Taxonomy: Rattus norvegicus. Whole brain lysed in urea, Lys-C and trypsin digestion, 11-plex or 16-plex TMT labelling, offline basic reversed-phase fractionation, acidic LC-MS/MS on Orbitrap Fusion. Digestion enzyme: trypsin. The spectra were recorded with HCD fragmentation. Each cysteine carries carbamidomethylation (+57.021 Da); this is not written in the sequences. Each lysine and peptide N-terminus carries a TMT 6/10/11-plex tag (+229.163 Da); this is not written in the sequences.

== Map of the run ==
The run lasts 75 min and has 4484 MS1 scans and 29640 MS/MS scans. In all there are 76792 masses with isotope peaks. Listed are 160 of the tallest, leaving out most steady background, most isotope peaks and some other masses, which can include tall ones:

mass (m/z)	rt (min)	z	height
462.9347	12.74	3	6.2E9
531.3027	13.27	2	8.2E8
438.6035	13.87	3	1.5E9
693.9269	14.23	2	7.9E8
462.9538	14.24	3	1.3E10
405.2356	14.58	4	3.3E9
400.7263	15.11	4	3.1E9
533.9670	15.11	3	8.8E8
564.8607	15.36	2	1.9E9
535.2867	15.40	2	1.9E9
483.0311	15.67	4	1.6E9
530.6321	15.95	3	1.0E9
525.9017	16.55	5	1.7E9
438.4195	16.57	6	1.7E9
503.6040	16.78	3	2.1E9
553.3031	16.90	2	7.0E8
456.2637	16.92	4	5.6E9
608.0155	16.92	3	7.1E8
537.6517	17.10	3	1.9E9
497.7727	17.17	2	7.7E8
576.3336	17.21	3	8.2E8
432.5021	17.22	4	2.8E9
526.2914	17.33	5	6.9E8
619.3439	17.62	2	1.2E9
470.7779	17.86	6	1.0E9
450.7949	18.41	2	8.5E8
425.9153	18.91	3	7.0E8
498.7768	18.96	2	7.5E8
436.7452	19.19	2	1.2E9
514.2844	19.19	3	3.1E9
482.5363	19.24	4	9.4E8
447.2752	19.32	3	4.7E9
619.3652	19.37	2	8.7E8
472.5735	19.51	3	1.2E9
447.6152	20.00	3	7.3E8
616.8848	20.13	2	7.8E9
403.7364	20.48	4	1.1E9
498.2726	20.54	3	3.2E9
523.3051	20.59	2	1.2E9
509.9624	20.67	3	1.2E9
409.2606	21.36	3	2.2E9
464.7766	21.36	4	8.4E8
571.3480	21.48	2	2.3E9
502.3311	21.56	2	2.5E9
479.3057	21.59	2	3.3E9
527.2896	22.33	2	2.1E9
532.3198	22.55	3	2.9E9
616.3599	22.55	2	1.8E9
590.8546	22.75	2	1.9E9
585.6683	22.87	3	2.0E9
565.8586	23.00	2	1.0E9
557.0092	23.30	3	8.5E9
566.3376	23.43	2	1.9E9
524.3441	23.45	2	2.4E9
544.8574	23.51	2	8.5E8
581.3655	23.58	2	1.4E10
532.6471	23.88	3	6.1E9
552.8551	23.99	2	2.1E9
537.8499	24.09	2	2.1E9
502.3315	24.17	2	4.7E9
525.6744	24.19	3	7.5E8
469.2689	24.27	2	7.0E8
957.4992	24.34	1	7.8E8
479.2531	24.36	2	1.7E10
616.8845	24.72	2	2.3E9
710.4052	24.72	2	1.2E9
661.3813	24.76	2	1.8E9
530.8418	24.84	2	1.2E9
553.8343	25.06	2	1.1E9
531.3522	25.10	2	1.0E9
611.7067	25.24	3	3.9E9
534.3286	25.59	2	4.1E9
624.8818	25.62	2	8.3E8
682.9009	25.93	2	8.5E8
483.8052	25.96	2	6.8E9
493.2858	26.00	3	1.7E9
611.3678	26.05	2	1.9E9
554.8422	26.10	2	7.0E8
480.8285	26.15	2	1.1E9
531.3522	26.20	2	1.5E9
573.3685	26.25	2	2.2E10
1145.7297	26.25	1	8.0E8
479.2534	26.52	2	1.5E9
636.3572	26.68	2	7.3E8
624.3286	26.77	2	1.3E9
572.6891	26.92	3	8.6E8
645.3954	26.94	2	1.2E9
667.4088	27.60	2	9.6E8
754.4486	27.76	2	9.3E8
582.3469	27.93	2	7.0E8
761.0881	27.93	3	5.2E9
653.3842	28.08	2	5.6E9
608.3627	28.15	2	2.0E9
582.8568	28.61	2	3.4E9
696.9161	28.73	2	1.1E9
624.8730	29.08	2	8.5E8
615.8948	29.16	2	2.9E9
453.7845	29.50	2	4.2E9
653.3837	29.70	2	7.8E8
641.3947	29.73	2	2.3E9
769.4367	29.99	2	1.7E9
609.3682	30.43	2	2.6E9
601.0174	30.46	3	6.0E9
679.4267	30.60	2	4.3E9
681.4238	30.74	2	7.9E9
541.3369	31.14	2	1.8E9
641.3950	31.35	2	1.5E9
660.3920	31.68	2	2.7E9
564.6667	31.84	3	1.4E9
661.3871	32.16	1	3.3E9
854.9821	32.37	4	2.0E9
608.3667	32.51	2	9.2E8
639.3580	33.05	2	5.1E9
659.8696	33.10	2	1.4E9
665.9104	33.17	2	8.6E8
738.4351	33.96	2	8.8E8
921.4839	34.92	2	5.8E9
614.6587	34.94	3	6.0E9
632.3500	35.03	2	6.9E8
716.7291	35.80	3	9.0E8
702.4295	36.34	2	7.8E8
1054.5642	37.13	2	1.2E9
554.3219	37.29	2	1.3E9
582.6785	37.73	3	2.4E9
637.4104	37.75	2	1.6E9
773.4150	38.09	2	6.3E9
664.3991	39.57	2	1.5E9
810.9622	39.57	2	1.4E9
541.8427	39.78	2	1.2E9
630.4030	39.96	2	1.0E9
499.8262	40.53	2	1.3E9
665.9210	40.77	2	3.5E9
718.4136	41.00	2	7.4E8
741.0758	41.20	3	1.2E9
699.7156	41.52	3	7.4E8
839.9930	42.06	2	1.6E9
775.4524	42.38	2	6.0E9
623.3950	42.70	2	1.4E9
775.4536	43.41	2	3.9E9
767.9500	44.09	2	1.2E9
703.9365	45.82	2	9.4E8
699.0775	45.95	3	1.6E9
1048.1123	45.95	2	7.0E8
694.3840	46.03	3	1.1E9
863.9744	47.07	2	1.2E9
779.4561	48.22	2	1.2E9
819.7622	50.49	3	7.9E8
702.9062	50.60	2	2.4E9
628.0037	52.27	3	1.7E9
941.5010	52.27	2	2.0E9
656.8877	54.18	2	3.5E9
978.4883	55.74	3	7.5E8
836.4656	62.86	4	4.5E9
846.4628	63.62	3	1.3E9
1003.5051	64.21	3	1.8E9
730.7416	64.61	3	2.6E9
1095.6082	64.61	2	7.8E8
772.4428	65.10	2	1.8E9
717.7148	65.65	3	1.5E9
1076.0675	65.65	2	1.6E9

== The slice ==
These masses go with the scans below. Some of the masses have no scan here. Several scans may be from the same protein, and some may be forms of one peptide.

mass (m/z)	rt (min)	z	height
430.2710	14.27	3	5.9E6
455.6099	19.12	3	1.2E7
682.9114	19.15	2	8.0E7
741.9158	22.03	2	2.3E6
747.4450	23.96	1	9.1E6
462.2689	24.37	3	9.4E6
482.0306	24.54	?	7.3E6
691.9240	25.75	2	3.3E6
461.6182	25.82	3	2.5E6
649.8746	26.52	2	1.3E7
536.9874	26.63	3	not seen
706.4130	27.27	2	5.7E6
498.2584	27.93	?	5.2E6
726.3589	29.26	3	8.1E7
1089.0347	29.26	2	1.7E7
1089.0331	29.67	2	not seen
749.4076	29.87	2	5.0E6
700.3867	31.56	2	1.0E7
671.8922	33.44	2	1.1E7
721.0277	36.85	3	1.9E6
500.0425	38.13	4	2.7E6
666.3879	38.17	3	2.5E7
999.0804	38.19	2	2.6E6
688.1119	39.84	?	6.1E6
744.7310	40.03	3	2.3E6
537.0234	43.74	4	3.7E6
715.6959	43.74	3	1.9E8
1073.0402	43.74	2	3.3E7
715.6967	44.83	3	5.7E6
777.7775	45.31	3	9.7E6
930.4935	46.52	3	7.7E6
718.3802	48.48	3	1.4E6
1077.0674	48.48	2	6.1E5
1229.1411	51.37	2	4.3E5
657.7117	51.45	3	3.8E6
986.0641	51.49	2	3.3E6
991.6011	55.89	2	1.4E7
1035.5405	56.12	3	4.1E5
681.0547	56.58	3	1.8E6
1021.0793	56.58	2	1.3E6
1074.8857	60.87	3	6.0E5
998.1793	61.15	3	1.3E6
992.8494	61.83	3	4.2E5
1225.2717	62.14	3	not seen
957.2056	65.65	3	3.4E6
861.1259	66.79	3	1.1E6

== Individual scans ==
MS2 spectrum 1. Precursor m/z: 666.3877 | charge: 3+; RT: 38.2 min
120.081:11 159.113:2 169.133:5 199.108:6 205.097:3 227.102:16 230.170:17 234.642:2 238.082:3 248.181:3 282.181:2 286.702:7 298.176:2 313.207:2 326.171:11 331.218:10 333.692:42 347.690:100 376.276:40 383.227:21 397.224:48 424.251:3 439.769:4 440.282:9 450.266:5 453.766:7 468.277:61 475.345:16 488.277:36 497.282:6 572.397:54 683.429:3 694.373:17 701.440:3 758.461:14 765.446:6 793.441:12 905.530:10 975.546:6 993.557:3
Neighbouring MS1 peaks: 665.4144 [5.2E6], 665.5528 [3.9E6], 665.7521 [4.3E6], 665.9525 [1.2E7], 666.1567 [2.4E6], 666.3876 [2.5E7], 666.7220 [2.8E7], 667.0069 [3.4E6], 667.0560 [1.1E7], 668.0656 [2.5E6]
Call: THPEVISVFGEPVK (confident)
Ions assigned: {"imm F": 120.08, "int. PE-CO": 199.11, "int. FG": 205.10, "int. PE": 227.10, "tag ion": 230.17, "b2++": 234.64, "y3++": 286.70, "int. PEV": 326.17, "b1+": 331.22, "b4++": 347.69, "y1+": 376.28, "b5++": 397.22, "a2+": 440.28, "b2-H2O+": 450.27, "b6++": 453.77, "b2+": 468.28, "y2+": 475.35, "b7-H2O++": 488.28, "b7++": 497.28, "y3+": 572.40, "y4-H2O+": 683.43, "b4+": 694.37, "y4+": 701.44, "y5+": 758.46, "y12++": 765.45, "b5+": 793.44, "y6+": 905.53, "b7-H2O+": 975.55, "b7+": 993.56}

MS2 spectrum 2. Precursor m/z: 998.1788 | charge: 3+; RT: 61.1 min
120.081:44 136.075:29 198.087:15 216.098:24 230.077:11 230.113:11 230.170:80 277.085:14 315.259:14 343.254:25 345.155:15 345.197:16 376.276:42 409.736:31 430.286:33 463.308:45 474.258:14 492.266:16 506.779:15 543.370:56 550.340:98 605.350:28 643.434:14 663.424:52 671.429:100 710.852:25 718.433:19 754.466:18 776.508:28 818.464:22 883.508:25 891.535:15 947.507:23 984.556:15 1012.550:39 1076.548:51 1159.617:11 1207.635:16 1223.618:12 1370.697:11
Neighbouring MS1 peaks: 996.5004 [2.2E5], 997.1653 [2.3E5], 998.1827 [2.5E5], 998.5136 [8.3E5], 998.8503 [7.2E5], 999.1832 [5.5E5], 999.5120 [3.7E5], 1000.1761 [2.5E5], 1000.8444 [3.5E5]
Call: ISLQM[+15.9949]EEFNTAIYSNDDLLSSK (confident)
Ions assigned: {"imm F": 120.08, "imm Y": 136.08, "int. NT-H2O": 198.09, "int. NT": 216.10, "int. ND": 230.08, "tag ion": 230.17, "int. M[+15.9949]E": 277.09, "a1+": 315.26, "b1+": 343.25, "y1+": 376.28, "b2+": 430.29, "y2+": 463.31, "b3+": 543.37, "y3+": 550.34, "a4+": 643.43, "y4+": 663.42, "b4+": 671.43, "b5-CH4SO+": 754.47, "y5+": 776.51, "b5+": 818.46, "b6-CH4SO+": 883.51, "y6+": 891.54, "b6+": 947.51, "b7-CH4SO+": 1012.55, "b7+": 1076.55, "b8-CH4SO+": 1159.62, "y9+": 1207.64, "b8+": 1223.62, "y10+": 1370.70}

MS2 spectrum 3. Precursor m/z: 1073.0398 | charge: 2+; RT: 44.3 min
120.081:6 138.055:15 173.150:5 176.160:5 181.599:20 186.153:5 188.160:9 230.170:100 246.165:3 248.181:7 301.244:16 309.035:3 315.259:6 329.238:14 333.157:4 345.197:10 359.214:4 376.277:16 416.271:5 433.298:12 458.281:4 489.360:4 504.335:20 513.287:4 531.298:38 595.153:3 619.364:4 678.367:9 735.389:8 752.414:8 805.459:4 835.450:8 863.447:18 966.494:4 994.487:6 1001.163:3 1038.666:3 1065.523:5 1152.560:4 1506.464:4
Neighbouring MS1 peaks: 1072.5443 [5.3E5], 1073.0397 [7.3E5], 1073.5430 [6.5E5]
Call: VSDFGQMASGMSVDAGK (confident)
Ions assigned: {"imm F": 120.08, "tag ion": 230.17, "a1+": 301.24, "b1+": 329.24, "int. FGQ": 333.16, "y1+": 376.28, "b2+": 416.27, "y2+": 433.30, "y3+": 504.34, "b3-H2O+": 513.29, "b3+": 531.30, "y4+": 619.36, "b4+": 678.37, "b5+": 735.39, "y6+": 805.46, "a6+": 835.45, "b6+": 863.45, "a7+": 966.49, "b7+": 994.49, "b8+": 1065.52, "b9+": 1152.56}

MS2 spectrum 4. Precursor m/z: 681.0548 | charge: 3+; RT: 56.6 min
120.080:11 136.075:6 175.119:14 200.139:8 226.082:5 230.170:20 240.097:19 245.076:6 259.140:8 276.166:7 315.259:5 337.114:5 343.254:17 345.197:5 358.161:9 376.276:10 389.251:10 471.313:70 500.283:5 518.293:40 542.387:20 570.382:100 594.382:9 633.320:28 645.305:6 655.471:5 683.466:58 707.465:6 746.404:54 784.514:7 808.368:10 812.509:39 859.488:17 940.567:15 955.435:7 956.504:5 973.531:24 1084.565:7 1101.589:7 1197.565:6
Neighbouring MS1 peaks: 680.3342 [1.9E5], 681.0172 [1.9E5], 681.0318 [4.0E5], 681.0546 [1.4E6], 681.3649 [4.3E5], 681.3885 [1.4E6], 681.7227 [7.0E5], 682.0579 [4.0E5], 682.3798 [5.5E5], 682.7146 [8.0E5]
Call: LQVIEQQNIIDELTR (confident)
Ions assigned: {"y1+": 175.12, "tag ion": 230.17, "int. DE": 245.08, "y2-NH3+": 259.14, "y2+": 276.17, "a1+": 315.26, "b1+": 343.25, "int. IDE": 358.16, "y3+": 389.25, "b2+": 471.31, "y4-H2O+": 500.28, "y4+": 518.29, "a3+": 542.39, "b3+": 570.38, "y5+": 633.32, "a4+": 655.47, "b4+": 683.47, "y6+": 746.40, "a5+": 784.51, "b5+": 812.51, "y7+": 859.49, "b6+": 940.57, "y8-NH3+": 956.50, "y8+": 973.53, "y9-NH3+": 1084.57, "y9+": 1101.59}

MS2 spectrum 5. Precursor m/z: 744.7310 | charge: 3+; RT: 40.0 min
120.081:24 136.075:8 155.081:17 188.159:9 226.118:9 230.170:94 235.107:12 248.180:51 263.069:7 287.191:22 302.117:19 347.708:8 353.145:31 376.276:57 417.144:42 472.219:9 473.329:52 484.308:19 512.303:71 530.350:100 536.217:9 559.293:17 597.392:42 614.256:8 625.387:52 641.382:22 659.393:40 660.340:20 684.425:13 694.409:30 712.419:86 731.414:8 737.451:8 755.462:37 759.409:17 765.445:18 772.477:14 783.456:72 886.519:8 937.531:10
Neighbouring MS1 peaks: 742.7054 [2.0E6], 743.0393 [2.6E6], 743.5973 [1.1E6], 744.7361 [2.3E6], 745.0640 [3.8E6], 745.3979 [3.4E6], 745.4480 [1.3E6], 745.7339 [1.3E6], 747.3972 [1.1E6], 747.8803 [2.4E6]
Call: GPQISAPGM[+15.9949]DFNLEGPK (confident)
Ions assigned: {"imm F": 120.08, "int. PG": 155.08, "int. PQ": 226.12, "tag ion": 230.17, "int. M[+15.9949]D": 263.07, "b1+": 287.19, "int. PGM[+15.9949]": 302.12, "y1+": 376.28, "int. PGM[+15.9949]D": 417.14, "y2+": 473.33, "a3+": 484.31, "b3+": 512.30, "y3+": 530.35, "a4+": 597.39, "b4+": 625.39, "y4-H2O+": 641.38, "y4+": 659.39, "a5+": 684.43, "b5-H2O+": 694.41, "b5+": 712.42, "a6+": 755.46, "b6-H2O+": 765.45, "y5+": 772.48, "b6+": 783.46, "y6+": 886.52, "b8+": 937.53}

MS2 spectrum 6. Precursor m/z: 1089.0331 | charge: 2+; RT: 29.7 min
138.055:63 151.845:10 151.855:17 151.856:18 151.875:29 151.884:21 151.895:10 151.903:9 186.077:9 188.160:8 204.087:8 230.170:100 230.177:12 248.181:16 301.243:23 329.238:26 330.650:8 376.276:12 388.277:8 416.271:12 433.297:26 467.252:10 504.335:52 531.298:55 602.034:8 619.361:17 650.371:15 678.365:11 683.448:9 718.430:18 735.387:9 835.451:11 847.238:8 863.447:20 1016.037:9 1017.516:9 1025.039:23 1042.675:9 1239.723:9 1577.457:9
Relative to scan 3, this peptide measures about 31.99 Da heavier. Shared peaks include that scan's b3+, b4+, b5+, b6+, y1+, y2+, y3+ and y4+.
Call: VSDFGQM[+15.9949]ASGM[+15.9949]SVDAGK (confident)
Ions assigned: {"tag ion": 230.17, "a1+": 301.24, "b1+": 329.24, "y1+": 376.28, "a2+": 388.28, "b2+": 416.27, "y2+": 433.30, "y3+": 504.34, "b3+": 531.30, "y4+": 619.36, "a4+": 650.37, "b4+": 678.37, "y5+": 718.43, "b5+": 735.39, "a6+": 835.45, "b6+": 863.45, "b8-CH4SO+": 1017.52}

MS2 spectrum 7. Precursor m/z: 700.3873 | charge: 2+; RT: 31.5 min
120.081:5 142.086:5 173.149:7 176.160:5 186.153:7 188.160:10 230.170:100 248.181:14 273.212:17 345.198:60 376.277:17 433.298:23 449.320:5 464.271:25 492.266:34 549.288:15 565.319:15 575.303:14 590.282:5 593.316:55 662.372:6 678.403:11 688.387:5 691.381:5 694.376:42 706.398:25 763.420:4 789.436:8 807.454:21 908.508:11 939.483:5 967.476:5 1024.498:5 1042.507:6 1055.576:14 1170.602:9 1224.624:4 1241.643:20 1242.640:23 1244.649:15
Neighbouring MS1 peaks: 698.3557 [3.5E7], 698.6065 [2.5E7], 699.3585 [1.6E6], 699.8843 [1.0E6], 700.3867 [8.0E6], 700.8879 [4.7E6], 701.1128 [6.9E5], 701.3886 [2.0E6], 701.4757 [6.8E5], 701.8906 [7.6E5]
Call: DFTITCGK (confident)
Ions assigned: {"imm F": 120.08, "tag ion": 230.17, "b1+": 345.20, "y1+": 376.28, "y2+": 433.30, "a2+": 464.27, "b2+": 492.27, "a3+": 565.32, "b3-H2O+": 575.30, "b3+": 593.32, "a4+": 678.40, "b4-H2O+": 688.39, "p-H2O++": 691.38, "y4+": 694.38, "b4+": 706.40, "b5-H2O+": 789.44, "b5+": 807.45, "y6+": 908.51, "a6+": 939.48, "b6+": 967.48, "b7+": 1024.50, "y7+": 1055.58}

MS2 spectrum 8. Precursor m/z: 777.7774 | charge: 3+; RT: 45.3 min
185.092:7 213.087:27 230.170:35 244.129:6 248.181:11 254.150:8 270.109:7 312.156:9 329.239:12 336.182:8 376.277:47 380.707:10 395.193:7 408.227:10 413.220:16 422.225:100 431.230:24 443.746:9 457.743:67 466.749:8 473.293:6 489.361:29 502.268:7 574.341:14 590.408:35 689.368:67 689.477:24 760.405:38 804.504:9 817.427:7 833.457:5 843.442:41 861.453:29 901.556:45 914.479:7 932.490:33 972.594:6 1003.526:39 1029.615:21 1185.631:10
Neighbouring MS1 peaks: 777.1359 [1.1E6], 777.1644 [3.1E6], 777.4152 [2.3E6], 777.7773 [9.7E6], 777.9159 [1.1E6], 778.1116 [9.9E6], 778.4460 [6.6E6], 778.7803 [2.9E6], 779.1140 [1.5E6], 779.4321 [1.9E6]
Call: VSGTDATAALSVGAPDVTLK (confident)
Ions assigned: {"int. PD-CO": 185.09, "int. PD": 213.09, "tag ion": 230.17, "int. ATA": 244.13, "int. PDV": 312.16, "b1+": 329.24, "y1+": 376.28, "b3+": 473.29, "y2+": 489.36, "b4+": 574.34, "y3+": 590.41, "b5+": 689.37, "y4+": 689.48, "b6+": 760.41, "y5+": 804.50, "a7+": 833.46, "b7-H2O+": 843.44, "b7+": 861.45, "y6+": 901.56, "b8-H2O+": 914.48, "b8+": 932.49, "y7+": 972.59, "b9+": 1003.53, "y8+": 1029.62, "b11-H2O+": 1185.63}

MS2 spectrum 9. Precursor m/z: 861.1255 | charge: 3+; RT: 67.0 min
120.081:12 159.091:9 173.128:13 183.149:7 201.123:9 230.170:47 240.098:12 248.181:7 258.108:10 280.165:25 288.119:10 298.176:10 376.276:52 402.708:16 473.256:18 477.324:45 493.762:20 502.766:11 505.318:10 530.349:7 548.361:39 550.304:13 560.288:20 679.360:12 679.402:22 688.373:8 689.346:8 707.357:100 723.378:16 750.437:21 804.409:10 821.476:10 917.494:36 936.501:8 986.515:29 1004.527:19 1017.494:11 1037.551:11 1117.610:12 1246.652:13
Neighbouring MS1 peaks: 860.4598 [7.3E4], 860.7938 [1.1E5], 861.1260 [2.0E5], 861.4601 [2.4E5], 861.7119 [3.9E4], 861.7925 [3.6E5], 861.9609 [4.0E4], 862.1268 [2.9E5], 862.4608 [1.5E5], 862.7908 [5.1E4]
Call: QDSFPISLEQAVTDAAMATK (confident)
Ions assigned: {"imm F": 120.08, "int. IS-CO": 173.13, "int. IS": 201.12, "tag ion": 230.17, "int. EQ-H2O": 240.10, "int. EQ": 258.11, "int. PIS-H2O": 280.17, "int. TDA": 288.12, "int. PIS": 298.18, "y1+": 376.28, "b2+": 473.26, "y2+": 477.32, "y3-H2O+": 530.35, "y3+": 548.36, "b3+": 560.29, "a4+": 679.36, "y4+": 679.40, "b4-H2O+": 689.35, "b4+": 707.36, "y5+": 750.44, "b5+": 804.41, "y6+": 821.48, "b6+": 917.49, "y7+": 936.50, "b7-H2O+": 986.52, "b7+": 1004.53, "y8+": 1037.55, "b8+": 1117.61, "b9+": 1246.65}

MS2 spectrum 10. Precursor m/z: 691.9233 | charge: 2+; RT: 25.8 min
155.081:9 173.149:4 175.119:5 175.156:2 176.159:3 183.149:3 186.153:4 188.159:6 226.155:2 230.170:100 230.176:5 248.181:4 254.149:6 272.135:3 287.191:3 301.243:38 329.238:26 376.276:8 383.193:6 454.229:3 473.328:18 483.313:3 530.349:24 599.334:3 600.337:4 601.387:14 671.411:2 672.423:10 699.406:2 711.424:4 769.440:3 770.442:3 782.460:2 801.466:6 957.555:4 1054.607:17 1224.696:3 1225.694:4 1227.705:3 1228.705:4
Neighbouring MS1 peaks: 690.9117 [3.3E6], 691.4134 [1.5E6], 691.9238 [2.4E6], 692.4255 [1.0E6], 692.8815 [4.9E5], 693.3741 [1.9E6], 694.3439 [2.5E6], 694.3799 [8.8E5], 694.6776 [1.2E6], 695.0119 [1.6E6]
Call: VPGVEAAGPK (confident)
Ions assigned: {"int. PG": 155.08, "tag ion": 230.17, "int. PGV": 254.15, "a1+": 301.24, "b1+": 329.24, "y1+": 376.28, "int. PGVE": 383.19, "int. PGVEA": 454.23, "y2+": 473.33, "b3+": 483.31, "y3+": 530.35, "y4+": 601.39, "y5+": 672.42, "b5+": 711.42, "b6+": 782.46, "y6+": 801.47, "y8+": 957.56, "y9+": 1054.61}

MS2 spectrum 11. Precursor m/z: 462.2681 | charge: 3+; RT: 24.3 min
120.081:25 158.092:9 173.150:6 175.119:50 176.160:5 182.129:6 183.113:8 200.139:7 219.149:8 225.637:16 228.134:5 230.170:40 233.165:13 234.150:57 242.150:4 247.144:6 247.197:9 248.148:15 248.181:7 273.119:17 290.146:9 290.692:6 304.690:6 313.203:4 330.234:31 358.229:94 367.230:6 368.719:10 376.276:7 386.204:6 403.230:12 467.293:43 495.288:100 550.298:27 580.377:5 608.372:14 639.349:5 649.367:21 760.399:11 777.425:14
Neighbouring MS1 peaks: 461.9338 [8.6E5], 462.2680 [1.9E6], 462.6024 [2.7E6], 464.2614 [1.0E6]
Call: QHIQVFIDR (confident)
Ions assigned: {"imm F": 120.08, "y1-NH3+": 158.09, "y1+": 175.12, "int. QV-CO": 200.14, "int. VF-CO": 219.15, "int. QV": 228.13, "tag ion": 230.17, "int. IQ": 242.15, "int. VF": 247.14, "b2++": 248.15, "y2-NH3+": 273.12, "y2+": 290.15, "b3++": 304.69, "a1+": 330.23, "b1+": 358.23, "b4++": 368.72, "y3-NH3+": 386.20, "y3+": 403.23, "a2+": 467.29, "b2+": 495.29, "y4+": 550.30, "a3+": 580.38, "b3+": 608.37, "y5+": 649.37, "y6-NH3+": 760.40, "y6+": 777.43}

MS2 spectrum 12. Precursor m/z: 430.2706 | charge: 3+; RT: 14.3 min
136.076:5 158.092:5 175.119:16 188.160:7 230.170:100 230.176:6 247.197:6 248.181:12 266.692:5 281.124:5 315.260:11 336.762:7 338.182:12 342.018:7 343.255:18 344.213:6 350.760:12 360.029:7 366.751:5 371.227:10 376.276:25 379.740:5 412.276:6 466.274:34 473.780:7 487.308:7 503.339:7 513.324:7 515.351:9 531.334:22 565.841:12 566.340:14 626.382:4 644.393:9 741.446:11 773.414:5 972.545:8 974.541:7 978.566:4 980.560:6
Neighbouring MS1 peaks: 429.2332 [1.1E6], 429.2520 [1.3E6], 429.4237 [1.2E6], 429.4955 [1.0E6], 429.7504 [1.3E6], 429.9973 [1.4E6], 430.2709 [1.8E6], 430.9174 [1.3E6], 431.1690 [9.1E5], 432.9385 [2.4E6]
Call: ISTPERK (probable)
Ions assigned: {"tag ion": 230.17, "y2++": 266.69, "a1+": 315.26, "b1+": 343.26, "y4-NH3++": 371.23, "y1+": 376.28, "y4++": 379.74, "b2-H2O+": 412.28, "y6++": 473.78, "a3+": 503.34, "b3-H2O+": 513.32, "y2-NH3+": 515.35, "b3+": 531.33, "y3-NH3+": 644.39, "y4-NH3+": 741.45}

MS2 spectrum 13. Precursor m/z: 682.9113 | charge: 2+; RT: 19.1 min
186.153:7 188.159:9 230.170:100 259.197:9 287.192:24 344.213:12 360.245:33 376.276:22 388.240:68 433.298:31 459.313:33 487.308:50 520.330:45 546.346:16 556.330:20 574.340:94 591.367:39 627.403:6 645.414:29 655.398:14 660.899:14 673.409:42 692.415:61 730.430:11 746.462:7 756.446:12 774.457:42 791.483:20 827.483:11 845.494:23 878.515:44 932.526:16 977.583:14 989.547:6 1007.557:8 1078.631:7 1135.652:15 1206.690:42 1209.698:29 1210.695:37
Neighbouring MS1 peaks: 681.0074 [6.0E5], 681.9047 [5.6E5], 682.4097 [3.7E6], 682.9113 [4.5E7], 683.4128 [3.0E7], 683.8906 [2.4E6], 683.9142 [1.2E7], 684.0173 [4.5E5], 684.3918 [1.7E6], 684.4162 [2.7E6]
Call: GTVSVTASGK (confident)
Ions assigned: {"tag ion": 230.17, "a1+": 259.20, "b1+": 287.19, "a2+": 360.25, "y1+": 376.28, "b2+": 388.24, "y2+": 433.30, "a3+": 459.31, "b3+": 487.31, "y3+": 520.33, "a4+": 546.35, "b4-H2O+": 556.33, "b4+": 574.34, "y4+": 591.37, "a5+": 645.41, "b5-H2O+": 655.40, "b5+": 673.41, "y5+": 692.42, "a6+": 746.46, "b6-H2O+": 756.45, "b6+": 774.46, "y6+": 791.48, "b7-H2O+": 827.48, "b7+": 845.49, "y7+": 878.52, "b8+": 932.53, "y8+": 977.58, "b9+": 989.55, "y9+": 1078.63}

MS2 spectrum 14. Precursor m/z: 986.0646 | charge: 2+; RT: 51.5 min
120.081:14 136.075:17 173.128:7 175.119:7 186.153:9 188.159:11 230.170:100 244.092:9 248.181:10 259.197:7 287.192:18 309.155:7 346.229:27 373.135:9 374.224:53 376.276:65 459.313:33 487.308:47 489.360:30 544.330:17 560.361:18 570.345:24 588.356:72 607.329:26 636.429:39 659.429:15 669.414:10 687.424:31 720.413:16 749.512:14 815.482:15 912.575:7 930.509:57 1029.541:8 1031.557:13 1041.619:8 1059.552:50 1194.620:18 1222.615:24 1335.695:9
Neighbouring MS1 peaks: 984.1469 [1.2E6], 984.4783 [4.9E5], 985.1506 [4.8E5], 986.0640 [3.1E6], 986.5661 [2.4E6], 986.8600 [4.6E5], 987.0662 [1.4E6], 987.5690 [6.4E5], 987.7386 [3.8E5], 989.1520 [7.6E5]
Call: GSLTVQDEYIFLK (confident)
Ions assigned: {"imm F": 120.08, "imm Y": 136.08, "tag ion": 230.17, "int. QD": 244.09, "a1+": 259.20, "b1+": 287.19, "a2+": 346.23, "int. QDE": 373.14, "b2+": 374.22, "y1+": 376.28, "a3+": 459.31, "b3+": 487.31, "y2+": 489.36, "a4+": 560.36, "b4-H2O+": 570.35, "b4+": 588.36, "y3+": 636.43, "a5+": 659.43, "b5-H2O+": 669.41, "b5+": 687.42, "y4+": 749.51, "b6+": 815.48, "y5+": 912.58, "b7+": 930.51, "a8+": 1031.56, "y6+": 1041.62, "b8+": 1059.55, "a9+": 1194.62, "b9+": 1222.62, "b10+": 1335.70}

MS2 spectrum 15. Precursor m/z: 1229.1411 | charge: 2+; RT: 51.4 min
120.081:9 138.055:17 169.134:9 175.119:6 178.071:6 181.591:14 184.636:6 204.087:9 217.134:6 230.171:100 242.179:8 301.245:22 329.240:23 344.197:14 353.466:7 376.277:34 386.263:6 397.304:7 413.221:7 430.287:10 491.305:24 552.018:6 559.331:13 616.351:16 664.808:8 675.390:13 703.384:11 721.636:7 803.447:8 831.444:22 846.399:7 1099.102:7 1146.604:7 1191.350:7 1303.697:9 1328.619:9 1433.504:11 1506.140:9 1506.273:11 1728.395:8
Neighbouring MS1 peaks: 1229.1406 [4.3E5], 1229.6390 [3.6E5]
Call: VTEGSQPFAPVFFQSDDK (confident)
Ions assigned: {"imm F": 120.08, "tag ion": 230.17, "a1+": 301.25, "b1+": 329.24, "int. PVF": 344.20, "y1+": 376.28, "int. PFAP": 413.22, "b2+": 430.29, "y2+": 491.31, "b3+": 559.33, "b4+": 616.35, "a5+": 675.39, "b5+": 703.38, "a6+": 803.45, "b6+": 831.44, "b9+": 1146.60}

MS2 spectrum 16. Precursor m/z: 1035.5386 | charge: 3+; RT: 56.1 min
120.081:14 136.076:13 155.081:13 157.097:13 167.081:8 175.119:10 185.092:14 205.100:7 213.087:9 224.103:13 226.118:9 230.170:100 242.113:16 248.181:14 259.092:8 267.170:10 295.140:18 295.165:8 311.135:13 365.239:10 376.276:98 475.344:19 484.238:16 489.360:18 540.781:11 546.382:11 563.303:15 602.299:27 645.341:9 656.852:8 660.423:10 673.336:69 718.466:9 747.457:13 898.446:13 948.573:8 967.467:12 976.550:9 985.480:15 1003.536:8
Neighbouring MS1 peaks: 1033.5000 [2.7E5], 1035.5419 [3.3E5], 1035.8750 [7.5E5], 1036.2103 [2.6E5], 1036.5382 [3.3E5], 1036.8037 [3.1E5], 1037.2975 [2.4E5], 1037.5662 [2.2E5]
Call: GEGEAPQSLLTMEEIQSVEETQIK (probable)
Ions assigned: {"tag ion": 230.17, "y1+": 376.28, "y2+": 489.36, "b4+": 602.30, "a5+": 645.34, "b5+": 673.34, "y4+": 718.47, "b7+": 898.45, "b8-H2O+": 967.47, "y6+": 976.55, "b8+": 985.48}

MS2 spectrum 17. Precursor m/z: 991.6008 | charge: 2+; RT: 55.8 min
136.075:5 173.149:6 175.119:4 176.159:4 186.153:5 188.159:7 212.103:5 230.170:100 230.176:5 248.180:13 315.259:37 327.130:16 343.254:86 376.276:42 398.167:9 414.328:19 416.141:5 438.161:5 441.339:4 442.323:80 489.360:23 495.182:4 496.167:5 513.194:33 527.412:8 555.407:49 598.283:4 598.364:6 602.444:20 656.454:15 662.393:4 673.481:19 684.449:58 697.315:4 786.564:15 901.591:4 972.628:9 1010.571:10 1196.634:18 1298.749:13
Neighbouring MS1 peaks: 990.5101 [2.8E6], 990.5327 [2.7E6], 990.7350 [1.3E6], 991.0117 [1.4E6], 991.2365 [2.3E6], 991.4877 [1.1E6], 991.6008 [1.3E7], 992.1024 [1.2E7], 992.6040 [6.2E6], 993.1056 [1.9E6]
Call: LVLEPNDADIALLK (confident)
Ions assigned: {"int. PN": 212.10, "tag ion": 230.17, "a1+": 315.26, "int. PND": 327.13, "b1+": 343.25, "y1+": 376.28, "int. PNDA": 398.17, "a2+": 414.33, "int. NDAD": 416.14, "b2+": 442.32, "y2+": 489.36, "int. PNDAD": 513.19, "a3+": 527.41, "b3+": 555.41, "y3+": 602.44, "y4-NH3+": 656.45, "y4+": 673.48, "b4+": 684.45, "y5+": 786.56, "y6+": 901.59, "y7+": 972.63, "b7+": 1010.57, "b9+": 1196.63, "y10+": 1298.75}

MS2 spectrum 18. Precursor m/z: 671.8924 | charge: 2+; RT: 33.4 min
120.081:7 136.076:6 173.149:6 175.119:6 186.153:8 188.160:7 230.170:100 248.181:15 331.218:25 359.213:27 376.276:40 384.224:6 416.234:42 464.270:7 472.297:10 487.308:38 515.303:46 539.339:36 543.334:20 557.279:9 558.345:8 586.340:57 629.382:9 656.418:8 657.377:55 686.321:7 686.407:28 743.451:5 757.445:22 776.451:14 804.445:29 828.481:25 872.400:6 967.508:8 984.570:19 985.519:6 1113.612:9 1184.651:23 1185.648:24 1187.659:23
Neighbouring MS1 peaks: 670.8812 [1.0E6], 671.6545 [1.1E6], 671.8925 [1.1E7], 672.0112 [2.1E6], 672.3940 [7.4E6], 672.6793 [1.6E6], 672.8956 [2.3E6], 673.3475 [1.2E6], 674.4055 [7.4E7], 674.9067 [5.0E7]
Call: EGVAAFYK (confident)
Ions assigned: {"imm F": 120.08, "imm Y": 136.08, "tag ion": 230.17, "a1+": 331.22, "b1+": 359.21, "y1+": 376.28, "b2+": 416.23, "a3+": 487.31, "b3+": 515.30, "y2+": 539.34, "a4+": 558.35, "b4+": 586.34, "a5+": 629.38, "b5+": 657.38, "y3+": 686.41, "y4+": 757.45, "a6+": 776.45, "b6+": 804.45, "y5+": 828.48, "b7+": 967.51, "y7+": 984.57}

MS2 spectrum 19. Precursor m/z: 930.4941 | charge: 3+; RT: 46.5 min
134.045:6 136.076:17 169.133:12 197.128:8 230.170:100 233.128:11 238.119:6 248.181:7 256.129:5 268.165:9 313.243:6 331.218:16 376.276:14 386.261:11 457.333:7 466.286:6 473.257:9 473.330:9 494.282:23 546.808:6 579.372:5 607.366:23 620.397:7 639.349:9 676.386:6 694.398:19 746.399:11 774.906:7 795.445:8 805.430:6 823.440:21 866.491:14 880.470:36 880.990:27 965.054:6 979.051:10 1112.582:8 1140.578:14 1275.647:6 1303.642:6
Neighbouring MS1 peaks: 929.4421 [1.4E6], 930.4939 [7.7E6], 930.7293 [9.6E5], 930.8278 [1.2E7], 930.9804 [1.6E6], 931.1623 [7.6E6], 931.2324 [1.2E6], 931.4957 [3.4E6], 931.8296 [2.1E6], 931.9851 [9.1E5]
Call: TYLSEGPYYVKPVATTAVEGAD (probable)
Ions assigned: {"y1+": 134.05, "imm Y": 136.08, "tag ion": 230.17, "int. PVA": 268.17, "b1+": 331.22, "a2+": 466.29, "b2+": 494.28, "a3+": 579.37, "b3+": 607.37, "int. YVK": 620.40, "b4-H2O+": 676.39, "b4+": 694.40, "a5+": 795.45, "b5-H2O+": 805.43, "b5+": 823.44, "b6+": 880.47, "a8+": 1112.58, "b8+": 1140.58, "a9+": 1275.65, "b9+": 1303.64}

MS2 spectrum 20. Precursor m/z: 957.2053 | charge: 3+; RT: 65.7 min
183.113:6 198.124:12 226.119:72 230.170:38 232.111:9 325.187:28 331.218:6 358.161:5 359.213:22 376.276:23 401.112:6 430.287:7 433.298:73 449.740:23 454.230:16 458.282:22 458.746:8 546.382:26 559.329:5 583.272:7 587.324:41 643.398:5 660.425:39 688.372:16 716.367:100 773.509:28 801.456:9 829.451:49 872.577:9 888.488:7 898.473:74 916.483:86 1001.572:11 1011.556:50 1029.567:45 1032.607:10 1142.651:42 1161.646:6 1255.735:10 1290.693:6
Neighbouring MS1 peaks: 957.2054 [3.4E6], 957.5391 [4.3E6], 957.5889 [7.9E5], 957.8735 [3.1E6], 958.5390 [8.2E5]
Call: EVEEISLLLPQVEECVLNLGK (confident)
Ions assigned: {"int. PQ-CO": 198.12, "int. PQ": 226.12, "tag ion": 230.17, "int. PQV": 325.19, "a1+": 331.22, "int. VEE": 358.16, "b1+": 359.21, "y1+": 376.28, "a2+": 430.29, "y2+": 433.30, "int. PQVE": 454.23, "b2+": 458.28, "y3+": 546.38, "a3+": 559.33, "int. PQVEE": 583.27, "b3+": 587.32, "y4-NH3+": 643.40, "y4+": 660.43, "a4+": 688.37, "b4+": 716.37, "y5+": 773.51, "a5+": 801.46, "b5+": 829.45, "y6+": 872.58, "a6+": 888.49, "b6-H2O+": 898.47, "b6+": 916.48, "a7+": 1001.57, "b7-H2O+": 1011.56, "b7+": 1029.57, "y7+": 1032.61, "b8+": 1142.65, "y8+": 1161.65, "b9+": 1255.74, "y9+": 1290.69}

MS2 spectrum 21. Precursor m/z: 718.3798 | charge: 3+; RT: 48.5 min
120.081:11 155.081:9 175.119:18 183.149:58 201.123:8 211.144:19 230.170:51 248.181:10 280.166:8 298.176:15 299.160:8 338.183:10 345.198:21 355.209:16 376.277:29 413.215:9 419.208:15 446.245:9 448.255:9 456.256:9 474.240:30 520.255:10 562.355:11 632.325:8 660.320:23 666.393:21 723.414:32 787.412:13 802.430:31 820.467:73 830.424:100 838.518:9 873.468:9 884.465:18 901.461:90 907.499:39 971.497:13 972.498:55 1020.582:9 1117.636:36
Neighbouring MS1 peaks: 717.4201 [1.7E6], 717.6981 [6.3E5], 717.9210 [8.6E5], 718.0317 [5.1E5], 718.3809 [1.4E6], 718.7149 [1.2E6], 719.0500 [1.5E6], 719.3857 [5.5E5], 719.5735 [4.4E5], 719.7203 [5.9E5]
Call: DEWGLAAPISPGPLTPM[+15.9949]R (confident)
Ions assigned: {"int. PG": 155.08, "y1+": 175.12, "int. PI-CO": 183.15, "int. IS": 201.12, "int. PI": 211.14, "tag ion": 230.17, "int. PIS-H2O": 280.17, "int. PIS": 298.18, "b1+": 345.20, "y3-CH4SO+": 355.21, "y3+": 419.21, "a2+": 446.25, "y4-CH4SO+": 456.26, "b2+": 474.24, "y4+": 520.26, "a3+": 632.33, "b3+": 660.32, "y6-CH4SO+": 666.39, "y7-CH4SO+": 723.41, "y7+": 787.41, "a5+": 802.43, "y8-CH4SO+": 820.47, "b5+": 830.42, "a6+": 873.47, "y8+": 884.47, "b6+": 901.46, "y9-CH4SO+": 907.50, "y9+": 971.50, "b7+": 972.50, "y10-CH4SO+": 1020.58, "y11-CH4SO+": 1117.64}

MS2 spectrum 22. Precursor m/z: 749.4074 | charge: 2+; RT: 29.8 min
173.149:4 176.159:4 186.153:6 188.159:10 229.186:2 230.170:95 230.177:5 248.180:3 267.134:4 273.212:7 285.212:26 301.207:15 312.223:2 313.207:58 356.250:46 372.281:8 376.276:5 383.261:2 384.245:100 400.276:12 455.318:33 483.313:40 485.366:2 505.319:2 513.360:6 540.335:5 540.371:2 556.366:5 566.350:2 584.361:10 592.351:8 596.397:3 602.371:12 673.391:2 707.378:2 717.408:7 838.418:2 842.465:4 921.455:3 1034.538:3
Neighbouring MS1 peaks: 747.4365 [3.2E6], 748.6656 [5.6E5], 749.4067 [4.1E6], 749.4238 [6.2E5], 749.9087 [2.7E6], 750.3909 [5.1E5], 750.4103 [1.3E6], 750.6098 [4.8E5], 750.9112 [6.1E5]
Call: AVLM[+15.9949]MDSEK (probable)
Ions assigned: {"tag ion": 230.17, "a1+": 273.21, "b1+": 301.21, "a2+": 372.28, "y1+": 376.28, "b2+": 400.28, "a3+": 485.37, "y2+": 505.32, "b3+": 513.36, "y3+": 592.35, "b4-CH4SO+": 596.40, "y4+": 707.38, "p-CH4SO++": 717.41, "y5+": 838.42, "b6-CH4SO+": 842.47, "y6-CH4SO+": 921.46, "y7-CH4SO+": 1034.54}

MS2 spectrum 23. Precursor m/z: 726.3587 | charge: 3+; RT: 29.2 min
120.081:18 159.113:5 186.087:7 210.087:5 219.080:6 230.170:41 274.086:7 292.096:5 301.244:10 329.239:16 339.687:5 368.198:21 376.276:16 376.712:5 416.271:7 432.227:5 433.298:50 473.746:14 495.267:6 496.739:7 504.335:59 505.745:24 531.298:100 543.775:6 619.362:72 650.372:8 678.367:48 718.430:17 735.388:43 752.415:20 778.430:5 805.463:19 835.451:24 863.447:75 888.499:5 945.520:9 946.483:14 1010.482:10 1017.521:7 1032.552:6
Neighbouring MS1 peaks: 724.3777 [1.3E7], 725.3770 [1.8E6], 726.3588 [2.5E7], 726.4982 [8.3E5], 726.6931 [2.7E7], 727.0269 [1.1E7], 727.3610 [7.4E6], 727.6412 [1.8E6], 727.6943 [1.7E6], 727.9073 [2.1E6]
The same neutral mass as scan 6, at another charge and at about the same time. Recurring here: that scan's b4+, b5+, b6+, y1+, y2+, y3+, y4+ and y5+.
Call: VSDFGQM[+15.9949]ASGM[+15.9949]SVDAGK (confident)
Ions assigned: {"imm F": 120.08, "int. GQ": 186.09, "int. M[+15.9949]A": 219.08, "tag ion": 230.17, "int. SGM[+15.9949]-H2O": 274.09, "int. SGM[+15.9949]": 292.10, "a1+": 301.24, "b1+": 329.24, "y1+": 376.28, "b2+": 416.27, "y2+": 433.30, "y3+": 504.34, "b3+": 531.30, "y4+": 619.36, "a4+": 650.37, "b4+": 678.37, "y5+": 718.43, "b5+": 735.39, "y6+": 805.46, "a6+": 835.45, "b6+": 863.45, "y7-CH4SO+": 888.50, "y8-CH4SO+": 945.52, "b7-CH4SO+": 946.48, "b7+": 1010.48, "b8-CH4SO+": 1017.52, "y9-CH4SO+": 1032.55}

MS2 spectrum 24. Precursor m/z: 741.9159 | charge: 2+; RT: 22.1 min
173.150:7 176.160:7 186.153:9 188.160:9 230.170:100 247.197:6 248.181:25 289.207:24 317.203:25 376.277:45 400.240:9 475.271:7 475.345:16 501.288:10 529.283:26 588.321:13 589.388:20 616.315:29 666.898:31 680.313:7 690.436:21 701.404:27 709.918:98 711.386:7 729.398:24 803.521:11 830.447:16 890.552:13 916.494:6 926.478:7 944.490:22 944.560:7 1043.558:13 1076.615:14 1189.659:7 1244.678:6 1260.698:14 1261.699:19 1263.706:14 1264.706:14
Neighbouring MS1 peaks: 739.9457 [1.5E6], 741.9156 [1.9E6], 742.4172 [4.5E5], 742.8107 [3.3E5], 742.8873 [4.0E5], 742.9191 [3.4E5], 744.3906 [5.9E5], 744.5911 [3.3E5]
Call: SM[+15.9949]ESITNVK (confident)
Ions assigned: {"tag ion": 230.17, "a1+": 289.21, "b1+": 317.20, "y1+": 376.28, "b2-CH4SO+": 400.24, "y2+": 475.35, "b3-CH4SO+": 529.28, "y3+": 589.39, "b4-CH4SO+": 616.32, "b4+": 680.31, "y4+": 690.44, "p-CH4SO++": 709.92, "b5-CH4SO+": 729.40, "y5+": 803.52, "b6-CH4SO+": 830.45, "y6+": 890.55, "b7-CH4SO+": 944.49, "b8-CH4SO+": 1043.56}

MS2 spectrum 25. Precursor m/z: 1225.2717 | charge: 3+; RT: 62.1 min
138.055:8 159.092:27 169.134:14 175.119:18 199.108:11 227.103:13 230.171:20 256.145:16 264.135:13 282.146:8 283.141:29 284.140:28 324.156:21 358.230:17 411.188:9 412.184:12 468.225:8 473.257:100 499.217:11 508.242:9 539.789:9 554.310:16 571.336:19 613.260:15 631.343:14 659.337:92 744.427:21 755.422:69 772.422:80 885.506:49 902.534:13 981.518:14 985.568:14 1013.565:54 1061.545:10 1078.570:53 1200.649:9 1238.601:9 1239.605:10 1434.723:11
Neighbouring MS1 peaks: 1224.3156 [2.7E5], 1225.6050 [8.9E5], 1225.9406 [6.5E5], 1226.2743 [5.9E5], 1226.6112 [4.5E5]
Call: QDWIIQWPTTEPGQESNPVCPPEPSPWIR (probable)
Ions assigned: {"imm W": 159.09, "y1+": 175.12, "int. PT": 199.11, "int. EP": 227.10, "tag ion": 230.17, "int. WP-CO": 256.15, "int. PSP-H2O": 264.14, "int. PSP": 282.15, "int. PGQ": 283.14, "int. WP": 284.14, "int. PPE": 324.16, "b1+": 358.23, "int. PEPS": 411.19, "int. EPGQ": 412.18, "int. PSPW": 468.23, "b2+": 473.26, "int. PGQES": 499.22, "int. PPEPS": 508.24, "y9++": 539.79, "y4-NH3+": 554.31, "y4+": 571.34, "int. PGQESN": 613.26, "a3+": 631.34, "b3+": 659.34, "a4+": 744.43, "y6+": 755.42, "b4+": 772.42, "b5+": 885.51, "y8+": 981.52, "a6+": 985.57, "b6+": 1013.57, "y9-NH3+": 1061.55, "y9+": 1078.57, "y10+": 1238.60, "y10+ 13C": 1239.61, "y12+": 1434.72}

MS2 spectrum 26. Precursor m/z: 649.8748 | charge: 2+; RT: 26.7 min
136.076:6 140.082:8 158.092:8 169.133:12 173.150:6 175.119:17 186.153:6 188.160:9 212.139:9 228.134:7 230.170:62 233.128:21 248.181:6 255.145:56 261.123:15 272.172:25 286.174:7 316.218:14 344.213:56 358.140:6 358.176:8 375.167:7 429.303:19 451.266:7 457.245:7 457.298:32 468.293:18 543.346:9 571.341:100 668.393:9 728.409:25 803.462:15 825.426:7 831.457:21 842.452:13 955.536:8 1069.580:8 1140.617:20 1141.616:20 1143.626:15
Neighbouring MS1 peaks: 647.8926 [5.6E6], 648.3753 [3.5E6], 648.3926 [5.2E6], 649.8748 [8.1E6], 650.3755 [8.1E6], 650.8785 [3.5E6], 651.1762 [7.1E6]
Call: NINPYPVPR (confident)
Ions assigned: {"imm Y": 136.08, "y1-NH3+": 158.09, "y1+": 175.12, "int. IN": 228.13, "tag ion": 230.17, "int. PY-CO": 233.13, "y2-NH3+": 255.15, "int. PY": 261.12, "y2+": 272.17, "a1+": 316.22, "b1+": 344.21, "int. PYP": 358.18, "int. NPY": 375.17, "a2+": 429.30, "y4-NH3+": 451.27, "int. PYPV": 457.25, "b2+": 457.30, "y4+": 468.29, "a3+": 543.35, "b3+": 571.34, "b4+": 668.39, "y6+": 728.41, "a5+": 803.46, "y7-NH3+": 825.43, "b5+": 831.46, "y7+": 842.45, "y8+": 955.54}

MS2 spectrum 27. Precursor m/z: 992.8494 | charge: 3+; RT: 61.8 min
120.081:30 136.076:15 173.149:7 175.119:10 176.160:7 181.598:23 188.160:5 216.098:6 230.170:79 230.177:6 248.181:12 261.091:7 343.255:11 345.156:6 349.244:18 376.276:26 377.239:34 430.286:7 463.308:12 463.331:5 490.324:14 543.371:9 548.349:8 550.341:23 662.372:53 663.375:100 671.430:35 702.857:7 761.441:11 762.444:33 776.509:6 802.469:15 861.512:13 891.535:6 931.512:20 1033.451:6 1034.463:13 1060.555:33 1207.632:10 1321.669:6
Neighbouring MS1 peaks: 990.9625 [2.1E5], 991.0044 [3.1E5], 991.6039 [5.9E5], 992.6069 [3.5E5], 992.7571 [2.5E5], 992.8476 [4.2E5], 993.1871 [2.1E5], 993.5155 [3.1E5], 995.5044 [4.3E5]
Compared with scan 2, the neutral mass is about 15.99 Da lighter. Shared peaks include scan 2's b2+, b3+, b4+, y1+, y2+, y3+, y5+ and y6+. Moved by the same mass: that scan's b5+ to 802.47, b6+ to 931.51, b7+ to 1060.56, b8+ to 1207.63.
Call: ISLQMEEFNTAIYSNDDLLSSK (confident)
Ions assigned: {"imm F": 120.08, "imm Y": 136.08, "tag ion": 230.17, "b1+": 343.26, "y1+": 376.28, "b2+": 430.29, "y2+": 463.31, "b3+": 543.37, "y3+": 550.34, "b4+": 671.43, "y5+": 776.51, "b5+": 802.47, "y6+": 891.54, "b6+": 931.51, "b7+": 1060.56, "b8+": 1207.63, "b9+": 1321.67}

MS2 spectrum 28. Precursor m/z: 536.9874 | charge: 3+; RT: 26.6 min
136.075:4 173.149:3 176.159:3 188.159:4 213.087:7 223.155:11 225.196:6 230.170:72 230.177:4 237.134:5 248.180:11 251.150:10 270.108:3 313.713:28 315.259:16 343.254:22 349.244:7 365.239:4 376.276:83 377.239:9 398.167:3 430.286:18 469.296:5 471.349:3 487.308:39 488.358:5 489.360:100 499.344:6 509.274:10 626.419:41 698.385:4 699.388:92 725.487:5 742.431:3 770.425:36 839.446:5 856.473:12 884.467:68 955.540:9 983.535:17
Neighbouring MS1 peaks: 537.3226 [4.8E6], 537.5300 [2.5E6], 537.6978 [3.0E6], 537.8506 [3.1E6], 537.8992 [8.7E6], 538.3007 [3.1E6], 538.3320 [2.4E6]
Call: ISGPDANVHLK (confident)
Ions assigned: {"int. PD": 213.09, "int. HL-CO": 223.16, "tag ion": 230.17, "int. VH": 237.13, "int. HL": 251.15, "int. GPD": 270.11, "y3++": 313.71, "a1+": 315.26, "b1+": 343.25, "y1+": 376.28, "int. PDAN": 398.17, "b2+": 430.29, "b3-H2O+": 469.30, "y2-H2O+": 471.35, "b3+": 487.31, "y2+": 489.36, "y3+": 626.42, "b5+": 699.39, "y4+": 725.49, "a6+": 742.43, "b6+": 770.43, "a7+": 856.47, "b7+": 884.47, "a8+": 955.54, "b8+": 983.54}

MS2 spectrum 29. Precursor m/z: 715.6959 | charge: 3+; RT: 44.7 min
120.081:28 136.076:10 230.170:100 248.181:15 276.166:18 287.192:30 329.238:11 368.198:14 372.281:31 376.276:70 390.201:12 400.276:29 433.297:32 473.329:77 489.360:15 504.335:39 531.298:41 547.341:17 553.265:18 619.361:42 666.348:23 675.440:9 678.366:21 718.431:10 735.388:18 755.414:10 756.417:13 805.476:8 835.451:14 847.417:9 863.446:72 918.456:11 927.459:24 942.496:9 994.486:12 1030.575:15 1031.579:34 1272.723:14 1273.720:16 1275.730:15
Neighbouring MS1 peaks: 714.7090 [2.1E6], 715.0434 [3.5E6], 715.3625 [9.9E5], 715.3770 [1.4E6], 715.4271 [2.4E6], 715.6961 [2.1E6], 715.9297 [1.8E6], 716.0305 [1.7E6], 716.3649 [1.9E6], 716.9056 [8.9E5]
Same neutral mass as scan 3, in a different charge state and at about the same time. Recurring here: scan 3's b4+, b5+, b6+, b7+, y1+, y2+, y3+ and y4+.
Call: VSDFGQMASGMSVDAGK (confident)
Ions assigned: {"imm F": 120.08, "tag ion": 230.17, "b1+": 329.24, "y1+": 376.28, "y2+": 433.30, "y3+": 504.34, "b3+": 531.30, "y4+": 619.36, "b4+": 678.37, "y5+": 718.43, "b5+": 735.39, "a6+": 835.45, "b6+": 863.45, "b7+": 994.49}

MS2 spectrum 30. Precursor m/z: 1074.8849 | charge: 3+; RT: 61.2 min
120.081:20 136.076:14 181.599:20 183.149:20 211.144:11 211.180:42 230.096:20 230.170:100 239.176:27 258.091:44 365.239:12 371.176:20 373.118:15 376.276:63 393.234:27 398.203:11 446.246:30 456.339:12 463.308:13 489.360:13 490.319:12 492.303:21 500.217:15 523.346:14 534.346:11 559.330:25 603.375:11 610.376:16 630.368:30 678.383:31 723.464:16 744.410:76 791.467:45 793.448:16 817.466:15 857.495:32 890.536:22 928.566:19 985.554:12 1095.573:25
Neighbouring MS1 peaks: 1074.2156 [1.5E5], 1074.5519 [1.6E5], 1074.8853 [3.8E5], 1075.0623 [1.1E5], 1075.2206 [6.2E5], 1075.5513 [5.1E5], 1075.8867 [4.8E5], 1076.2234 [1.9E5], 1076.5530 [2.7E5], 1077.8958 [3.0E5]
Call: SEIANIQSGADSLPCLELPCDLSFK (probable)
Ions assigned: {"imm F": 120.08, "tag ion": 230.17, "int. LPC": 371.18, "int. PCD": 373.12, "y1+": 376.28, "b2+": 446.25, "int. PCLE": 500.22, "y2+": 523.35, "b3+": 559.33, "y3+": 610.38, "b4+": 630.37, "y4+": 723.46, "b5+": 744.41, "b6+": 857.50, "b7+": 985.55, "y7+": 1095.57}

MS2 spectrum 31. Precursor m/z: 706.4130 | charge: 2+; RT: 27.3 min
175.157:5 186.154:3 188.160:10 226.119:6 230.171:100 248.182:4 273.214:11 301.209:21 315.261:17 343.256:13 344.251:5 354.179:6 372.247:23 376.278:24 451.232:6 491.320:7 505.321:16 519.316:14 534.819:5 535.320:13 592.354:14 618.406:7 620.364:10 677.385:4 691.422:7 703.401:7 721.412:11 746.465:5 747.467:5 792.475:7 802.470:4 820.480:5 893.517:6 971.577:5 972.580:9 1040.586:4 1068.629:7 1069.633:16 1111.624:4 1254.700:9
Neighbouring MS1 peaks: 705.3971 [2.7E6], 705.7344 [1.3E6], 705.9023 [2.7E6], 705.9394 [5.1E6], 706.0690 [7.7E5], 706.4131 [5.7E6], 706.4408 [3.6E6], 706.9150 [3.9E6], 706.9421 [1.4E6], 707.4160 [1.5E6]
Call: AAFTTVSEK (confident)
Ions assigned: {"tag ion": 230.17, "a1+": 273.21, "b1+": 301.21, "a2+": 344.25, "b2+": 372.25, "y1+": 376.28, "a3+": 491.32, "y2+": 505.32, "b3+": 519.32, "y3+": 592.35, "b4+": 620.36, "y4+": 691.42, "b5-H2O+": 703.40, "b5+": 721.41, "y5+": 792.48, "b6-H2O+": 802.47, "b6+": 820.48, "y6+": 893.52, "y7+": 1040.59, "y8+": 1111.62}
Probable second peptide in the scan: LPPQQIEK, charge 2, m/z 705.94; its peaks: y3+ 618.41, y4+ 746.47, y6+ 971.58, y7+ 1068.63

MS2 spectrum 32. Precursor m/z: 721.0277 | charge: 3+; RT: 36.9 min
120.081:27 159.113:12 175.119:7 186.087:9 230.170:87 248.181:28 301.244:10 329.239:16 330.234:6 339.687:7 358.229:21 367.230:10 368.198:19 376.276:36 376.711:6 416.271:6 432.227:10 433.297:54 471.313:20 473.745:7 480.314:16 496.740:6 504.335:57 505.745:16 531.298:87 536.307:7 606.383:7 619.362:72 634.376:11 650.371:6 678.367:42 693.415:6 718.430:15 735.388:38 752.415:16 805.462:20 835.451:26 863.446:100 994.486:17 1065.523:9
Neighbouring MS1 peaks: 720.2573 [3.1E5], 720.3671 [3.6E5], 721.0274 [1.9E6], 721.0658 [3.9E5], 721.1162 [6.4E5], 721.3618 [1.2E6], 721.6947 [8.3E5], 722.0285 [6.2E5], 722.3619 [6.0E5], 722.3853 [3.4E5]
Against scan 6, the neutral mass is about 15.99 Da lighter. The peaks in common include scan 6's b4+, b5+, b6+, y1+, y2+, y3+, y4+ and y5+.
Call: VSDFGQMASGM[+15.9949]SVDAGK (probable)
Ions assigned: {"imm F": 120.08, "int. GQ": 186.09, "tag ion": 230.17, "a1+": 301.24, "b1+": 329.24, "y1+": 376.28, "b2+": 416.27, "y2+": 433.30, "y3+": 504.34, "b3+": 531.30, "y4+": 619.36, "a4+": 650.37, "b4+": 678.37, "y5+": 718.43, "b5+": 735.39, "y6+": 805.46, "a6+": 835.45, "b6+": 863.45, "b7+": 994.49, "b8+": 1065.52}

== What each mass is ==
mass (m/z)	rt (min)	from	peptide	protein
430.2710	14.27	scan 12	ISTPERK	a variant or close relative of Map2
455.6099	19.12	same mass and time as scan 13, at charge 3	GTVSVTASGK	Plg
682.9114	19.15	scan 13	GTVSVTASGK	Plg
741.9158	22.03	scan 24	SM[+15.9949]ESITNVK	Zfyve9
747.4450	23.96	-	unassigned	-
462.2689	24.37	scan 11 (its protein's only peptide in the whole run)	QHIQVFIDR	Abcf3 (rests on one peptide)
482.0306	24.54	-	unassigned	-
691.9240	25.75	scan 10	VPGVEAAGPK	Ahnak
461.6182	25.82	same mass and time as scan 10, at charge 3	VPGVEAAGPK	Ahnak
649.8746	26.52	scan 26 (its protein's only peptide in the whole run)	NINPYPVPR	Ecsit (rests on one peptide)
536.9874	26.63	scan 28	ISGPDANVHLK	Ahnak
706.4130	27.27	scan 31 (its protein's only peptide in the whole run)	AAFTTVSEK	Mx2 (or a close relative) (rests on one peptide)
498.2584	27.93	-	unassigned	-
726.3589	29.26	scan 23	VSDFGQM[+15.9949]ASGM[+15.9949]SVDAGK	Map2
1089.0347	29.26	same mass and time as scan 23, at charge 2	VSDFGQM[+15.9949]ASGM[+15.9949]SVDAGK	Map2
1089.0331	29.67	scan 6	VSDFGQM[+15.9949]ASGM[+15.9949]SVDAGK	Map2
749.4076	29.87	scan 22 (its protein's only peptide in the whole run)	AVLM[+15.9949]MDSEK	Nedd4 (rests on one peptide)
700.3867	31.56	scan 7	DFTITCGK	Zfyve9
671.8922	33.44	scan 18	EGVAAFYK	Slc25a25
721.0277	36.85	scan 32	VSDFGQMASGM[+15.9949]SVDAGK	Map2
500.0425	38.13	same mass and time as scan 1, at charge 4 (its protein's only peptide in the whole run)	THPEVISVFGEPVK	Timm21 (rests on one peptide)
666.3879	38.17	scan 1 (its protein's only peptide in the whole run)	THPEVISVFGEPVK	Timm21 (rests on one peptide)
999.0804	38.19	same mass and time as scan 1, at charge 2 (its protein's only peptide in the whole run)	THPEVISVFGEPVK	Timm21 (rests on one peptide)
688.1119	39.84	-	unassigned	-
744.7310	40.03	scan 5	GPQISAPGM[+15.9949]DFNLEGPK	Ahnak
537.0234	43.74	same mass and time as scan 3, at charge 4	VSDFGQMASGMSVDAGK	Map2
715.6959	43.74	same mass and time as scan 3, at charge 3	VSDFGQMASGMSVDAGK	Map2
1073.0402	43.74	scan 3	VSDFGQMASGMSVDAGK	Map2
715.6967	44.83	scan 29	VSDFGQMASGMSVDAGK	Map2
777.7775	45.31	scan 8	VSGTDATAALSVGAPDVTLK	Ahnak
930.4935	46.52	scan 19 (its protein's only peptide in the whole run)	TYLSEGPYYVKPVATTAVEGAD	Psmd5 (rests on one peptide)
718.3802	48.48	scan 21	DEWGLAAPISPGPLTPM[+15.9949]R	Map2
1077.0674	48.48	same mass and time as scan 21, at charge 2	DEWGLAAPISPGPLTPM[+15.9949]R	Map2
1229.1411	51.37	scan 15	VTEGSQPFAPVFFQSDDK	Map2
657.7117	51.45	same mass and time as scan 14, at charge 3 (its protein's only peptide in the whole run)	GSLTVQDEYIFLK	Sorcs2 (rests on one peptide)
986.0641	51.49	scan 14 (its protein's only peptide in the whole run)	GSLTVQDEYIFLK	Sorcs2 (rests on one peptide)
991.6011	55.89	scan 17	LVLEPNDADIALLK	Plg
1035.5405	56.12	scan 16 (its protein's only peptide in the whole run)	GEGEAPQSLLTMEEIQSVEETQIK	Grk2 (rests on one peptide)
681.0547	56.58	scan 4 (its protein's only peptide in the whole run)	LQVIEQQNIIDELTR	Jakmip2 (rests on one peptide)
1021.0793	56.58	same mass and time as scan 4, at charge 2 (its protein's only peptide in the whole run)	LQVIEQQNIIDELTR	Jakmip2 (rests on one peptide)
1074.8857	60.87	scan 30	SEIANIQSGADSLPCLELPCDLSFK	Rtn4
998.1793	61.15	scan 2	ISLQM[+15.9949]EEFNTAIYSNDDLLSSK	Rtn4
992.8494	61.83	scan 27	ISLQMEEFNTAIYSNDDLLSSK	Rtn4
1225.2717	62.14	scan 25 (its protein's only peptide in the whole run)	QDWIIQWPTTEPGQESNPVCPPEPSPWIR	Ksr2 (rests on one peptide)
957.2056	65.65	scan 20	EVEEISLLLPQVEECVLNLGK	Nop56
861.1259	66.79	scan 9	QDSFPISLEQAVTDAAMATK	Map2

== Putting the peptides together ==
- Scans 2, 27 and 30: 2 peptides of Reticulon-4 (Rtn4, Q9JK11). These scans cover residues 802-823 and 871-895 of its 1163 residues.
- Scans 3, 6, 9, 12, 15, 21, 23, 29 and 32: 5 peptides of Microtubule-associated protein 2 (Map2, P15146) or of its close relatives.
- Scans 5, 8, 10 and 28: 4 peptides of AHNAK nucleoprotein (Ahnak, A0ABK0LFP9). These scans cover residues 4716-4726, 4947-4956, 5149-5168 and 5246-5262 of its 5678 residues.
- Scans 7 and 24: 2 peptides of Zinc finger FYVE domain-containing protein (Zfyve9, A6JYW0). These scans cover residues 1220-1227 and 1260-1268 of its 1398 residues.
- Scans 13 and 17: 2 peptides of Plasminogen (Plg, Q01177). These scans cover residues 285-294 and 659-672 of its 812 residues.